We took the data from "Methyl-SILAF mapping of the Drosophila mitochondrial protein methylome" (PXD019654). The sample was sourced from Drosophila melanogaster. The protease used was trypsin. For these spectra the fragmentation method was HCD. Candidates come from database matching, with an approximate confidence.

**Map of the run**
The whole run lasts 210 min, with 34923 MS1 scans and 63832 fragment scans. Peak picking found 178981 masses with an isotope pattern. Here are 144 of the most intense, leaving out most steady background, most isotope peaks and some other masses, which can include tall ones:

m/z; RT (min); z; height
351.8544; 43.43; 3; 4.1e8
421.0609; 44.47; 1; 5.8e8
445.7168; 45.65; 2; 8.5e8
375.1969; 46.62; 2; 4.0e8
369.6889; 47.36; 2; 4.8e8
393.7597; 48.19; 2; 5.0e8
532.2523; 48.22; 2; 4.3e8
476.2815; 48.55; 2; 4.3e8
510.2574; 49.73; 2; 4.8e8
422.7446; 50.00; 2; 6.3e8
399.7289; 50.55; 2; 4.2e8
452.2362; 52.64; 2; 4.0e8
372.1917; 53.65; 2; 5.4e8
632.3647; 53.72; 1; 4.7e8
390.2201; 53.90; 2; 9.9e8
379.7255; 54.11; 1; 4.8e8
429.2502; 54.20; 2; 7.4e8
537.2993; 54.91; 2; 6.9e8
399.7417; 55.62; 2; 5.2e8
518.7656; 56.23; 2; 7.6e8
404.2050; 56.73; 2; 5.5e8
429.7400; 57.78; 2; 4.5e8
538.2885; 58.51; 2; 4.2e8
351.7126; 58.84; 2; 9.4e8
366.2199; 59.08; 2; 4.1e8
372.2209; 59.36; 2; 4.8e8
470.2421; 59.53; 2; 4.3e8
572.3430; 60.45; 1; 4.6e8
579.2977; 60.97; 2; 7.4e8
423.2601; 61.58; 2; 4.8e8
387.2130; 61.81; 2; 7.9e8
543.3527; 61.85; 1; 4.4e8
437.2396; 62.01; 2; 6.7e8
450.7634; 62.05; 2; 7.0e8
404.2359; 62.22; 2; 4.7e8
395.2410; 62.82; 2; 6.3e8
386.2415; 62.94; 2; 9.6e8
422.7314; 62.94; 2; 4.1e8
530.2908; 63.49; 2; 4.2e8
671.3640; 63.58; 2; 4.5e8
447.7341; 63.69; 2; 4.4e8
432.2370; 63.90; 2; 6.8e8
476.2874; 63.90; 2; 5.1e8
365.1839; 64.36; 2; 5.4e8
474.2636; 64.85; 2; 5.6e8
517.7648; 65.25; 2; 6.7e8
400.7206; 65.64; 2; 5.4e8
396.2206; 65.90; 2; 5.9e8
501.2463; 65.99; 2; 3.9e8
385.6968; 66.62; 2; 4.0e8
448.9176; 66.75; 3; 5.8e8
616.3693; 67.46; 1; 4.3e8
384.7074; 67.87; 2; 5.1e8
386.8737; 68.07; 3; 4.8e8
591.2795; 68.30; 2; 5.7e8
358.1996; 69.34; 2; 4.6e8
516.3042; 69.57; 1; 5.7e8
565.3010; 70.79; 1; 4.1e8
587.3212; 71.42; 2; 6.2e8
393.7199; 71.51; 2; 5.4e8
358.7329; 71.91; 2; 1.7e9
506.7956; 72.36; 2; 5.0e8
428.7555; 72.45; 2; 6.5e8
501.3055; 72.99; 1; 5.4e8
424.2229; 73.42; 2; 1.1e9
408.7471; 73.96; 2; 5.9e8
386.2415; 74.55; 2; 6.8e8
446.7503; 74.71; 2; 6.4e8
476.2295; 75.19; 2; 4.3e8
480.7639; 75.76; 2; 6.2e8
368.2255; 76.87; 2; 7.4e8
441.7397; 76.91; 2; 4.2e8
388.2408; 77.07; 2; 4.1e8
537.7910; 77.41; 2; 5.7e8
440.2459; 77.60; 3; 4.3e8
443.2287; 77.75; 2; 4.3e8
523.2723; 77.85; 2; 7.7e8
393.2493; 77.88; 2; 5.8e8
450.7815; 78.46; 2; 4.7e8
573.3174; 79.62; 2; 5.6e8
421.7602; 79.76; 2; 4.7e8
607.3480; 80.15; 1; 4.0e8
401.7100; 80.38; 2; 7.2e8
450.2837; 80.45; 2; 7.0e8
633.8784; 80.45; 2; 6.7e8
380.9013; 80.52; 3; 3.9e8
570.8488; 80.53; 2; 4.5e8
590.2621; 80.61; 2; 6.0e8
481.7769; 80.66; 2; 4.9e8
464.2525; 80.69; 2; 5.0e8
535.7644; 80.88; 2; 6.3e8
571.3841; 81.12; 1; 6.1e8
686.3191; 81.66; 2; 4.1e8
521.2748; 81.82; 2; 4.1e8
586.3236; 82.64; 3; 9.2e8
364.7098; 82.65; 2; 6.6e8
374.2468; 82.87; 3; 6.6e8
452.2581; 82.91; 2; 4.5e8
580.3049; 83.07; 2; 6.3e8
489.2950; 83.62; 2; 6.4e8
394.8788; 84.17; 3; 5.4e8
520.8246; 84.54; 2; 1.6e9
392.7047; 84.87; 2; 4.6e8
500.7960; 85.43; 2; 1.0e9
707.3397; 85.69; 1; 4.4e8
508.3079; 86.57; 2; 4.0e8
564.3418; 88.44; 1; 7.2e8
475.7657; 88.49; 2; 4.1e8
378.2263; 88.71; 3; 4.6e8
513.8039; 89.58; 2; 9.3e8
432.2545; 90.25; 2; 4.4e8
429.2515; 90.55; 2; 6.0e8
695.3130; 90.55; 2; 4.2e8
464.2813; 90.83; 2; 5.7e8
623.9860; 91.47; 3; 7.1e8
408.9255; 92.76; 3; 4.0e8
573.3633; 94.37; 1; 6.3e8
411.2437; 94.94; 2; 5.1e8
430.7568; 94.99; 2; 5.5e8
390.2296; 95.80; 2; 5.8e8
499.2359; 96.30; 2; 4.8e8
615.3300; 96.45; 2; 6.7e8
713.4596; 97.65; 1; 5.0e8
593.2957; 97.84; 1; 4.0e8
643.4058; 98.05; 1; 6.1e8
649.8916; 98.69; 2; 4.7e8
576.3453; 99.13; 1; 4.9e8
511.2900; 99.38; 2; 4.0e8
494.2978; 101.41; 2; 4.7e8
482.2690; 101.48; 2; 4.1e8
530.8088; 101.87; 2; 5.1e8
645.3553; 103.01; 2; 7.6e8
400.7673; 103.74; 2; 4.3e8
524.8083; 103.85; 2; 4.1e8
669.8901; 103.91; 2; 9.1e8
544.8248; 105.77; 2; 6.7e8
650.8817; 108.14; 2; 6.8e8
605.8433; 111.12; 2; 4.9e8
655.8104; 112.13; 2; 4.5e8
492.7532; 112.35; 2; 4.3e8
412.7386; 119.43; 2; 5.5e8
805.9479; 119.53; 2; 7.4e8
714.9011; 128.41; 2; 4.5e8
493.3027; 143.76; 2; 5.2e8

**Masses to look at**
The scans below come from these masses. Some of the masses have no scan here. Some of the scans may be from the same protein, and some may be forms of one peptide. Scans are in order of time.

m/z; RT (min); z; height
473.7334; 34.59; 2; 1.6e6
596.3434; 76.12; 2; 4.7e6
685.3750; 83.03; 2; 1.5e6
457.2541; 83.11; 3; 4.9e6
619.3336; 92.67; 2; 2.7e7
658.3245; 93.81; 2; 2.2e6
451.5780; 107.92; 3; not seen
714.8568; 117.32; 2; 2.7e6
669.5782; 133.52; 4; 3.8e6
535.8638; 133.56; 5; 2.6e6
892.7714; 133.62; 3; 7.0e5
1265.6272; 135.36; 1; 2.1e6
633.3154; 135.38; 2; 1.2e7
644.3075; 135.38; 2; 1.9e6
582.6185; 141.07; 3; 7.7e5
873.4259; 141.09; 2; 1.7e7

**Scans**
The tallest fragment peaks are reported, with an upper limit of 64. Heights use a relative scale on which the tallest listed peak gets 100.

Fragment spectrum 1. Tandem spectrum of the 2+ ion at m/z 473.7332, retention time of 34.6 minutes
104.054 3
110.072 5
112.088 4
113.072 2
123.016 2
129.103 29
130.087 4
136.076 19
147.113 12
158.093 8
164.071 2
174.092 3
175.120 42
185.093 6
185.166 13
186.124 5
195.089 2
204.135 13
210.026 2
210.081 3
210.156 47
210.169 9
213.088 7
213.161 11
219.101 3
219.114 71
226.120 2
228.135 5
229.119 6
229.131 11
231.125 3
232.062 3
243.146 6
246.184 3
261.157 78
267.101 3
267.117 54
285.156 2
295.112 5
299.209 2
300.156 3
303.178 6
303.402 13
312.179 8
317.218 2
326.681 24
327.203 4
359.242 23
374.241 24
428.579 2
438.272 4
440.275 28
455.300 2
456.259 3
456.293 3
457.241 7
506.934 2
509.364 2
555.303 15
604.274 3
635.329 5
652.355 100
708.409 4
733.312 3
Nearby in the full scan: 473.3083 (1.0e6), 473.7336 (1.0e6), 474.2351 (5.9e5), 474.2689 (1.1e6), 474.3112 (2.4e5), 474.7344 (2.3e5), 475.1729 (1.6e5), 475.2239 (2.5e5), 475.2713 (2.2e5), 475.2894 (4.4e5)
Ions assigned: immonium M = 104.054, immonium H = 110.072, immonium R-NH3 = 112.088, immonium Y = 136.076, y1-NH3 = 158.093, y1 = 175.120, a2 = 267.117, b2 = 295.112, y2 = 312.179, y5++ = 326.681, y3 = 440.275, y4 = 555.303, y5-NH3 = 635.329, y5 = 652.355
Top candidate: YMPDKHR
Reliability: secure, 98%
Other contenders: -
Protein: 2-oxoisovalerate dehydrogenase subunit beta, mitochondrial (CG17691-RE, H0RNB9)

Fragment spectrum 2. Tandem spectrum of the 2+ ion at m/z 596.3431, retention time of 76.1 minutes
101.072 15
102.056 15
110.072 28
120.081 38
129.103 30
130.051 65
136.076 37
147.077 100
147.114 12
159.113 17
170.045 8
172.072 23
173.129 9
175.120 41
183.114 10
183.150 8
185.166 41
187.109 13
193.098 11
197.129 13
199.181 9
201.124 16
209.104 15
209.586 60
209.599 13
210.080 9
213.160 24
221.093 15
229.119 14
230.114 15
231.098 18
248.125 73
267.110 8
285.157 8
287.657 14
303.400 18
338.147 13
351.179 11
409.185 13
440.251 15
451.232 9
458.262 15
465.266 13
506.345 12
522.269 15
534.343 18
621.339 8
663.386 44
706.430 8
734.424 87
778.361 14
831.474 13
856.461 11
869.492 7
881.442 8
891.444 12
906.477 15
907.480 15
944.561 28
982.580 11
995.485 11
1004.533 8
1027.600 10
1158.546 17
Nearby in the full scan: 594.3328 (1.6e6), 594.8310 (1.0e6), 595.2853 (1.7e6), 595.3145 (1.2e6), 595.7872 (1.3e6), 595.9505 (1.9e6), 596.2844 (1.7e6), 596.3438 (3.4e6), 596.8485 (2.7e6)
Ions assigned: immonium Q = 101.072, immonium E = 102.056, immonium H = 110.072, y1-NH3 = 130.051, y1 = 147.077, a2 = 185.166, int. AH = 209.104, b2 = 213.160, y2-H2O = 230.114, y2-NH3 = 231.098, y2 = 248.125, int. HE = 267.110, int. AHE = 338.147, int. AHEA = 409.185, y4-H2O = 440.251, int. IAHE = 451.232, y4 = 458.262, a5 = 506.345, b5 = 534.343, b6 = 663.386, a7 = 706.430, b7 = 734.424, b8 = 831.474, b9 = 944.561, b10-H2O = 1027.600
Top candidate: VIIAHEAPLTQ
Reliability: secure, 99%
Other contenders: -
Protein: 2-oxoisovalerate dehydrogenase subunit beta, mitochondrial (CG17691-RE, H0RNB9)

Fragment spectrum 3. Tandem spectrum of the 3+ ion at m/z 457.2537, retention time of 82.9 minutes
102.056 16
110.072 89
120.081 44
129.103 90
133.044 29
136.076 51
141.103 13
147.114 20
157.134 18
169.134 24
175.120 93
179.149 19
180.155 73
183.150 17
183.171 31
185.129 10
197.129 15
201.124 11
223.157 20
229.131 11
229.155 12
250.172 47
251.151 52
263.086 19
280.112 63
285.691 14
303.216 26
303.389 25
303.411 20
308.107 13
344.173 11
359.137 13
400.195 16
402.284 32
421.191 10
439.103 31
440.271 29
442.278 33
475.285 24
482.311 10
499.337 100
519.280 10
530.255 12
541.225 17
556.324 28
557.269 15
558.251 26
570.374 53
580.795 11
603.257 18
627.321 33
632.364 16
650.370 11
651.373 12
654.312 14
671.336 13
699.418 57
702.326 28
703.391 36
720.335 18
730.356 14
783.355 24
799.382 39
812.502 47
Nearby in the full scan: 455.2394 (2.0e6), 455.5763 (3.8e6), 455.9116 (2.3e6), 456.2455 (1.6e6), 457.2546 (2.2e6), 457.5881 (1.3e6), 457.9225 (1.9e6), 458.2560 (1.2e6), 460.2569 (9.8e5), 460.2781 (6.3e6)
Ions assigned: immonium E = 102.056, immonium H = 110.072, immonium F = 120.081, a1 = 133.044, int. PV-CO = 169.134, y1 = 175.120, int. PV = 197.129, int. LH-CO = 223.157, y4++ = 250.172, int. LH = 251.151, a2 = 280.112, y5++ = 285.691, y2 = 303.216, b2 = 308.107, y3 = 402.284, b3 = 421.191, y8++ = 475.285, y4-NH3 = 482.311, y4 = 499.337, a4 = 530.255, b4 = 558.251, y5 = 570.374, b5 = 671.336, y6 = 699.418, y7 = 812.502
Top candidate: C[Carbamidomethyl]FLHLEAPVKR
Reliability: secure, 99%
Other contenders: -
Protein: 2-oxoisovalerate dehydrogenase subunit beta, mitochondrial (CG17691-RE, H0RNB9)

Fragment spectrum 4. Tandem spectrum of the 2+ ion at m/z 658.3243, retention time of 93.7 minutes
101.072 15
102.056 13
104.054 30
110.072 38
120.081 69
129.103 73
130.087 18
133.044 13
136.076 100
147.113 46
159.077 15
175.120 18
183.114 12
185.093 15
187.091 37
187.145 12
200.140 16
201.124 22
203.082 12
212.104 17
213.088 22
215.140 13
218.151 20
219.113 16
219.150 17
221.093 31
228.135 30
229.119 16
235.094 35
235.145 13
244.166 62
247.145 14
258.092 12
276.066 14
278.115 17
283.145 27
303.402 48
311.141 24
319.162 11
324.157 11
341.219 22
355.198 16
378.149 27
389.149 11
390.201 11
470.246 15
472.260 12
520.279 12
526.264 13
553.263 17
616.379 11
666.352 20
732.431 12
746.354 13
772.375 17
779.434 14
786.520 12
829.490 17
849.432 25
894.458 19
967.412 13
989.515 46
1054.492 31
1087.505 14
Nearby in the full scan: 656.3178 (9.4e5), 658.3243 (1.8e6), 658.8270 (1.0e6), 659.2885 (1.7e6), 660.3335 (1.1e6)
Ions assigned: immonium E = 102.056, immonium F = 120.081, y1-H2O = 129.103, y1-NH3 = 130.087, immonium C(cam) = 133.044, y1 = 147.113, a2 = 185.093, b2 = 213.088, y2 = 244.166, y3-H2O = 355.198, int. PC[Carbamidomethyl]IV = 470.246, y4 = 520.279, y6 = 732.431, int. PC[Carbamidomethyl]IVFE = 746.354, y8 = 989.515
Top candidate: DPNPC[Carbamidomethyl]IVFEPK
Reliability: secure, 99%
Other contenders: -
Protein: 2-oxoisovalerate dehydrogenase subunit beta, mitochondrial (CG17691-RE, H0RNB9)

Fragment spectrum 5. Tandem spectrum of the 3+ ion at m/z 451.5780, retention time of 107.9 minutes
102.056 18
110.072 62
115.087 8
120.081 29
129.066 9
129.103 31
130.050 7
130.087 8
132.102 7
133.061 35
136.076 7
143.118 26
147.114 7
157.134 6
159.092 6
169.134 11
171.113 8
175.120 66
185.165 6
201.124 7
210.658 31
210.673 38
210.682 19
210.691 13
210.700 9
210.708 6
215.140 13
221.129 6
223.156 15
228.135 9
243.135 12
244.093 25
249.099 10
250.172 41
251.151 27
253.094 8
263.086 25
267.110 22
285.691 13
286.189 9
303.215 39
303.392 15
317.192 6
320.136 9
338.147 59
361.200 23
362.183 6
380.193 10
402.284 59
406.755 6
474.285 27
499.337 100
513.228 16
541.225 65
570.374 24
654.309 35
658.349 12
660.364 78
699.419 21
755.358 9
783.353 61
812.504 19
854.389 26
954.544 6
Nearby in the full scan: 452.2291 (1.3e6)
Against scan 3, this peptide measures about 17.03 Da lighter. Shared peaks include that scan's y2, y3, y4, y4++, y5, y5++, y6 and y7. Moved by the same mass: that scan's b4 to 541.225, b5 to 654.309.
Ions assigned: immonium E = 102.056, immonium H = 110.072, immonium F = 120.081, y1 = 175.120, int. LE-CO = 215.140, int. LH-CO = 223.156, int. LE = 243.135, y4++ = 250.172, int. LH = 251.151, a2 = 263.086, y5++ = 285.691, y2-NH3 = 286.189, y2 = 303.215, y8+++ = 317.192, int. HLE-H2O = 362.183, int. HLE = 380.193, y3 = 402.284, y7++ = 406.755, y4 = 499.337, a4 = 513.228, b4 = 541.225, y5 = 570.374, b5 = 654.309, y6 = 699.419, a6 = 755.358, b6 = 783.353, y7 = 812.504, b7 = 854.389
Top candidate: C[Pyro-carbamidomethyl]FLHLEAPVKR
Reliability: favoured, 70%
Other contenders: -
Protein: 2-oxoisovalerate dehydrogenase subunit beta, mitochondrial (CG17691-RE, H0RNB9), if the peptide is right

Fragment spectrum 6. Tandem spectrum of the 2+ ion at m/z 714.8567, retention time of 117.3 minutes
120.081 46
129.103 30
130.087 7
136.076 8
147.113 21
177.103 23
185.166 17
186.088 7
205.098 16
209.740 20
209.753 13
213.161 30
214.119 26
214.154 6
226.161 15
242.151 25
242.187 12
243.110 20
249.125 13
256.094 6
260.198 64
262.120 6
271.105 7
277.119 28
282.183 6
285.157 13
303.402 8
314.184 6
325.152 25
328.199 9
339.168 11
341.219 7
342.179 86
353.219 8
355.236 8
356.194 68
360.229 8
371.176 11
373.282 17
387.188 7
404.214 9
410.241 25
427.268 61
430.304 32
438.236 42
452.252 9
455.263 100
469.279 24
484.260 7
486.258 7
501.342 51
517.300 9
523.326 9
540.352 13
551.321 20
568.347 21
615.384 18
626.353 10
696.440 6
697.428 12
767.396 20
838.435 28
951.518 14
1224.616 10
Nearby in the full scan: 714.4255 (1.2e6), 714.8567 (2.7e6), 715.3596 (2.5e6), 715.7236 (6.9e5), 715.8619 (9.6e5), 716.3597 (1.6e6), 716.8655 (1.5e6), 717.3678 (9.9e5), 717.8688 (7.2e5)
Ions assigned: immonium F = 120.081, y1-H2O = 129.103, y1-NH3 = 130.087, immonium Y = 136.076, y1 = 147.113, a2 = 177.103, b2 = 205.098, b3 = 262.120, y3-NH3 = 387.188, y3 = 404.214, y4 = 517.300, y6 = 767.396, y7 = 838.435, y8 = 951.518, y11 = 1224.616
Top candidate: GFGSELASYIQEK
Reliability: secure, 98%
Other contenders: -
Protein: 2-oxoisovalerate dehydrogenase subunit beta, mitochondrial (CG17691-RE, H0RNB9)

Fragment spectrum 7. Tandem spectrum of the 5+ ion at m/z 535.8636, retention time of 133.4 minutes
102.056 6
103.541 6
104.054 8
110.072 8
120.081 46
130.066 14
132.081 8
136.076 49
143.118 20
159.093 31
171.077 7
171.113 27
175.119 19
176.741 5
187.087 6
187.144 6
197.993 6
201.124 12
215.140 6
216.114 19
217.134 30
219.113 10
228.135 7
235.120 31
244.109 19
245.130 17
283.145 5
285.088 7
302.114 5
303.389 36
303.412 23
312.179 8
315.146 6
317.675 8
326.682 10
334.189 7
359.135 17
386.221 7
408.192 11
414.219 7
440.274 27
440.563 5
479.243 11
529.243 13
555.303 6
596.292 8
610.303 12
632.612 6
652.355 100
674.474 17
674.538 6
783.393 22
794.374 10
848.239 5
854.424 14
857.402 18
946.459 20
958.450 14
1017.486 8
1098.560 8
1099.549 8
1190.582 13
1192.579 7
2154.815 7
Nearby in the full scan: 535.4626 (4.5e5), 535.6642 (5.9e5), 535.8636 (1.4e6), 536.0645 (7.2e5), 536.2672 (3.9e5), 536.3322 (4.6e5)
Ions assigned: immonium E = 102.056, immonium M = 104.054, immonium H = 110.072, immonium F = 120.081, immonium Y = 136.076, a2 = 143.118, immonium W = 159.093, b2 = 171.113, y1 = 175.119, int. GW-CO = 216.114, int. PF-CO = 217.134, b3 = 228.135, int. PH = 235.120, int. GW = 244.109, int. PF = 245.130, int. WD = 302.114, y2 = 312.179, int. AGW = 315.146, y5-H2O++ = 317.675, y5++ = 326.682, int. PHV = 334.189, int. GWD = 359.135, a4 = 386.221, int. PFY = 408.192, b4 = 414.219, y3 = 440.274, int. PFPH = 479.243, b5 = 529.243, y4 = 555.303, int. PHVFE = 610.303, y5 = 652.355, y6 = 783.393, y7 = 946.459, y9 = 1190.582
Top candidate: VAGWDTPFPHVFEPFYMPDKHR picked at isotope +2
Reliability: secure, 99%
Other contenders: -
Protein: 2-oxoisovalerate dehydrogenase subunit beta, mitochondrial (CG17691-RE, H0RNB9)

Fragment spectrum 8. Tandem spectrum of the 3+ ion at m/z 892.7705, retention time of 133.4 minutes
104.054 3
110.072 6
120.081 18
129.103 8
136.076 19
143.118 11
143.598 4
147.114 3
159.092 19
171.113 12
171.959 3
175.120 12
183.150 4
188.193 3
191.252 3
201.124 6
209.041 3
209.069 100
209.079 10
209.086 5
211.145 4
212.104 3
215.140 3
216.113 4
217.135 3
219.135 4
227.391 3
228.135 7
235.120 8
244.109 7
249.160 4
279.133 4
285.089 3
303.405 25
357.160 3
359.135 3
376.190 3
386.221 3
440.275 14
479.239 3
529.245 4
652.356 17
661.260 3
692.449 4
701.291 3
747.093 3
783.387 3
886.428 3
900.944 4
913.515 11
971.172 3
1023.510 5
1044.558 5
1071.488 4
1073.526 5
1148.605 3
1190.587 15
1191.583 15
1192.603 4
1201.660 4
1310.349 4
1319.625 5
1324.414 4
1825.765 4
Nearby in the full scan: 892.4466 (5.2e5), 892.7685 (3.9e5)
Ions assigned: immonium M = 104.054, immonium H = 110.072, immonium F = 120.081, immonium Y = 136.076, a2 = 143.118, immonium W = 159.092, b2 = 171.113, y1 = 175.120, b3 = 228.135, int. GWD = 359.135, int. VFE = 376.190, y3 = 440.275, int. PFPH = 479.239, b5 = 529.245, y5 = 652.356, y9 = 1190.587, y9 M+1 = 1191.583, y10 = 1319.625
Top candidate: VAGWDTPFPHVFEPFYMPDKHR picked at isotope +3
Reliability: probable, 90%
Other contenders: -
Protein: 2-oxoisovalerate dehydrogenase subunit beta, mitochondrial (CG17691-RE, H0RNB9)

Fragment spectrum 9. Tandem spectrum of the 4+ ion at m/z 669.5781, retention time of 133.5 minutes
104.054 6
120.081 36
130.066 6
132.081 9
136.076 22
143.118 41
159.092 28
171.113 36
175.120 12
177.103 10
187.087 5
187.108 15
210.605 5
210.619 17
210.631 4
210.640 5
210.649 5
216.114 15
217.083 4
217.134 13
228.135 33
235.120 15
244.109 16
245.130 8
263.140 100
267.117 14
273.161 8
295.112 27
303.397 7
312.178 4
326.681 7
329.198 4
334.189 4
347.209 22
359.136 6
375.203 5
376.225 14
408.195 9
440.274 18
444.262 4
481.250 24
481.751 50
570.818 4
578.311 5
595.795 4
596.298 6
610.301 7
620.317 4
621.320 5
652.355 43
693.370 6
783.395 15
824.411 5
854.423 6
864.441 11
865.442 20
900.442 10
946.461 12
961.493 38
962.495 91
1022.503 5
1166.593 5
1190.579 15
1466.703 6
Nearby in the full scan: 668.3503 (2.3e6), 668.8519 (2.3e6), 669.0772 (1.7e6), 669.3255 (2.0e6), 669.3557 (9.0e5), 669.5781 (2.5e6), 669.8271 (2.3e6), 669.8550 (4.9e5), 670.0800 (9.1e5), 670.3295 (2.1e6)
Ions assigned: immonium M = 104.054, immonium F = 120.081, immonium Y = 136.076, a2 = 143.118, immonium W = 159.092, b2 = 171.113, y1 = 175.120, b3 = 228.135, y2 = 312.178, y5++ = 326.681, int. PHV = 334.189, int. GWD = 359.136, int. PFY = 408.195, y3 = 440.274, int. PFPHV = 578.311, y9++ = 595.795, y9++ M+1 = 596.298, int. PHVFE = 610.301, y5 = 652.355, y6 = 783.395, y14++ = 900.442, y7 = 946.461, y16++ = 1022.503, y9 = 1190.579, y11 = 1466.703
Top candidate: VAGWDTPFPHVFEPFYMPDKHR picked at isotope +2
Reliability: secure, 99%
Other contenders: -
Protein: 2-oxoisovalerate dehydrogenase subunit beta, mitochondrial (CG17691-RE, H0RNB9)

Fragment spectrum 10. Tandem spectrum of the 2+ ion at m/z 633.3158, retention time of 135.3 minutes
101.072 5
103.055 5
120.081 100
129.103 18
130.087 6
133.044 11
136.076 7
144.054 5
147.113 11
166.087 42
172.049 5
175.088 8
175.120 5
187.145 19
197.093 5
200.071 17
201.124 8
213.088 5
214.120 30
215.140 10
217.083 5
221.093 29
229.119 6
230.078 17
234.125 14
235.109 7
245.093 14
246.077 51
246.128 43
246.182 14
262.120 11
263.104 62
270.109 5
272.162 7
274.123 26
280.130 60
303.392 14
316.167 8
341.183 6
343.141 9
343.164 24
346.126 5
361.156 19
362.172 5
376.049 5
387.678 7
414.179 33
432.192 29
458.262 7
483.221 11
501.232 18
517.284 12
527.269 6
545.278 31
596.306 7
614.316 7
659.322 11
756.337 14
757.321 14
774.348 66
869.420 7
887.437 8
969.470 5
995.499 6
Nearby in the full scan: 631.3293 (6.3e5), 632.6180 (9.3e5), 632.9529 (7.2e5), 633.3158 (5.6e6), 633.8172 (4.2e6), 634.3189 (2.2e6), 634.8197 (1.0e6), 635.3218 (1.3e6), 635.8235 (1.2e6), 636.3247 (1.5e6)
Ions assigned: immonium F = 120.081, a1 = 133.044, y1 = 166.087, int. LS = 201.124, int. VN = 214.120, int. DI = 229.119, int. ND = 230.078, a2 = 246.128, y2-H2O = 262.120, y2-NH3 = 263.104, int. LSA = 272.162, b2 = 274.123, y2 = 280.130, int. IND = 343.164, b3 = 361.156, y3-NH3 = 362.172, b4-H2O = 414.179, b4 = 432.192, a5 = 517.284, b5-H2O = 527.269, b5 = 545.278, b6 = 659.322, b7-H2O = 756.337, b7-NH3 = 757.321, b7 = 774.348, b8-H2O = 869.420, b8 = 887.437, b9-NH3 = 969.470
Top candidate: C[Carbamidomethyl]LSAINDIVNF
Reliability: secure, 99%
Other contenders: -
Protein: 2-oxoisovalerate dehydrogenase subunit beta, mitochondrial (CG17691-RE, H0RNB9)

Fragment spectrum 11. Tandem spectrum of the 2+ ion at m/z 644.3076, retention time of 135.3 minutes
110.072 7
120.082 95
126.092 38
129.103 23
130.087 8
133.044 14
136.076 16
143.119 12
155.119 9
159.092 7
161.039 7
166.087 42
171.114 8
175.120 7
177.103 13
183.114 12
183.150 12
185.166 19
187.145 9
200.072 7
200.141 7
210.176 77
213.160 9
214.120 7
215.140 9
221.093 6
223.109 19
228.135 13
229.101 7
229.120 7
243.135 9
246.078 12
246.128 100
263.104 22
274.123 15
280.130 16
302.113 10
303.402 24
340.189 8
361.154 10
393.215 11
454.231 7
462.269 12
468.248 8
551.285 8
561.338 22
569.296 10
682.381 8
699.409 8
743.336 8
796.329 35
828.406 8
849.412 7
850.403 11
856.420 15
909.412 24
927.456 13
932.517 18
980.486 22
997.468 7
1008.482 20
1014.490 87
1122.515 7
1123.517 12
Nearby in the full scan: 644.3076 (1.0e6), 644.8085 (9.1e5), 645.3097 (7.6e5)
Compared with scan 10, this peptide measures about 21.98 Da heavier. Shared peaks include scan 10's b2, b3, y1 and y2. Moved by the same mass: that scan's b7 to 796.329, b8 to 909.412.
Ions assigned: immonium F = 120.082, a1 = 133.044, y1 = 166.087, int. IV-CO = 185.166, int. IN-CO = 200.141, int. IV = 213.160, int. VN = 214.120, int. IN = 228.135, a2 = 246.128, y2-NH3 = 263.104, b2 = 274.123, y2 = 280.130, b3 = 361.154, y6 = 743.336, b7 = 796.329, y7 = 856.420, b8 = 909.412, y8 = 927.456, a9 = 980.486, y9-NH3 = 997.468, b9 = 1008.482, y9 = 1014.490
Top candidate: C[Carbamidomethyl]LSAINDIVNF with a sodium ion in place of a proton (+21.982 Da) (unlocalised)
Reliability: probable, 90%
Other contenders: -
Protein: 2-oxoisovalerate dehydrogenase subunit beta, mitochondrial (CG17691-RE, H0RNB9)

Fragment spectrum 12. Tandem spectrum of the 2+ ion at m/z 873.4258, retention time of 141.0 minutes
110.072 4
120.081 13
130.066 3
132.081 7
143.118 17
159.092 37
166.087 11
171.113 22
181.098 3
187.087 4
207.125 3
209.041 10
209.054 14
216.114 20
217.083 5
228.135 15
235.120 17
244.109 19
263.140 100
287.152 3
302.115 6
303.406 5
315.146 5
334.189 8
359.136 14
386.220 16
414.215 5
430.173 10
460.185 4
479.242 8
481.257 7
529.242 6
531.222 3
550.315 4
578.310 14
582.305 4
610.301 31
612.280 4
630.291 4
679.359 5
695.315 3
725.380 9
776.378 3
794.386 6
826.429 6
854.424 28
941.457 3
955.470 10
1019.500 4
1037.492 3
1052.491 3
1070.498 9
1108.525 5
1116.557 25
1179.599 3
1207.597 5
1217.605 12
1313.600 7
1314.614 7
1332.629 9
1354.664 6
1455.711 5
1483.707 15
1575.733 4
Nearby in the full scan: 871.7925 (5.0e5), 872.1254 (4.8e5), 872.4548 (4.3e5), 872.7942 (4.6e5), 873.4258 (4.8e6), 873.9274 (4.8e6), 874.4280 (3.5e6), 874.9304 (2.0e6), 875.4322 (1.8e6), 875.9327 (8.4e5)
Ions assigned: immonium H = 110.072, immonium F = 120.081, a2 = 143.118, immonium W = 159.092, y1 = 166.087, b2 = 171.113, int. PH-CO = 207.125, int. GW-CO = 216.114, int. DT = 217.083, b3 = 228.135, int. PH = 235.120, int. GW = 244.109, y2 = 263.140, int. WD = 302.115, int. AGW = 315.146, int. PHV = 334.189, int. GWD = 359.136, a4 = 386.220, b4 = 414.215, int. AGWD = 430.173, int. GWDT = 460.185, int. PFPH = 479.242, int. FPHV = 481.257, b5 = 529.242, int. PFPHV = 578.310, int. PHVFE = 610.301, b6-H2O = 612.280, b6 = 630.291, int. PFPHVF = 725.380, y7-H2O = 854.424, y8 = 1019.500, b10 = 1108.525, y9 = 1116.557, a11 = 1179.599, b11 = 1207.597, y10 = 1217.605, y11-H2O = 1314.614, y11 = 1332.629, b12 = 1354.664, a13 = 1455.711, b13 = 1483.707, y13 = 1575.733
Top candidate: VAGWDTPFPHVFEPF
Reliability: secure, 99%
Other contenders: -
Protein: 2-oxoisovalerate dehydrogenase subunit beta, mitochondrial (CG17691-RE, H0RNB9)

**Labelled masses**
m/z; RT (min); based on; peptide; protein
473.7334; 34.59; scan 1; YMPDKHR; 2-oxoisovalerate dehydrogenase subunit beta, mitochondrial (H0RNB9)
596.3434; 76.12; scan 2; VIIAHEAPLTQ; 2-oxoisovalerate dehydrogenase subunit beta, mitochondrial (H0RNB9)
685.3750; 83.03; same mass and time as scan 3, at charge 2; C[Carbamidomethyl]FLHLEAPVKR; 2-oxoisovalerate dehydrogenase subunit beta, mitochondrial (H0RNB9)
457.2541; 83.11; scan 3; C[Carbamidomethyl]FLHLEAPVKR; 2-oxoisovalerate dehydrogenase subunit beta, mitochondrial (H0RNB9)
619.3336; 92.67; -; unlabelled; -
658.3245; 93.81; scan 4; DPNPC[Carbamidomethyl]IVFEPK; 2-oxoisovalerate dehydrogenase subunit beta, mitochondrial (H0RNB9)
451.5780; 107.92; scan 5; C[Pyro-carbamidomethyl]FLHLEAPVKR (uncertain); 2-oxoisovalerate dehydrogenase subunit beta, mitochondrial (H0RNB9), if the peptide is right
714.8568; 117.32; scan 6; GFGSELASYIQEK; 2-oxoisovalerate dehydrogenase subunit beta, mitochondrial (H0RNB9)
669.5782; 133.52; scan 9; VAGWDTPFPHVFEPFYMPDKHR picked at isotope +2; 2-oxoisovalerate dehydrogenase subunit beta, mitochondrial (H0RNB9)
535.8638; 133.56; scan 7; VAGWDTPFPHVFEPFYMPDKHR picked at isotope +2; 2-oxoisovalerate dehydrogenase subunit beta, mitochondrial (H0RNB9)
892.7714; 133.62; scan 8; VAGWDTPFPHVFEPFYMPDKHR picked at isotope +3; 2-oxoisovalerate dehydrogenase subunit beta, mitochondrial (H0RNB9)
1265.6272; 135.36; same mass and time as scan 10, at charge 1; C[Carbamidomethyl]LSAINDIVNF; 2-oxoisovalerate dehydrogenase subunit beta, mitochondrial (H0RNB9)
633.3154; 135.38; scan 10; C[Carbamidomethyl]LSAINDIVNF; 2-oxoisovalerate dehydrogenase subunit beta, mitochondrial (H0RNB9)
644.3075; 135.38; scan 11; C[Carbamidomethyl]LSAINDIVNF with a sodium ion in place of a proton (+21.982 Da) (unlocalised); 2-oxoisovalerate dehydrogenase subunit beta, mitochondrial (H0RNB9)
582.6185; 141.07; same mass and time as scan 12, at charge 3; VAGWDTPFPHVFEPF; 2-oxoisovalerate dehydrogenase subunit beta, mitochondrial (H0RNB9)
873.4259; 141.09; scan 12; VAGWDTPFPHVFEPF; 2-oxoisovalerate dehydrogenase subunit beta, mitochondrial (H0RNB9)

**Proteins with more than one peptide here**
- Scans 1, 2, 3, 4, 6, 7, 8, 9, 10, 11 and 12: 8 peptides of 2-oxoisovalerate dehydrogenase subunit beta, mitochondrial (CG17691-RE, H0RNB9). These scans cover residues 230-240 and 324-391 of its 391 residues. Scan 5 may belong here too.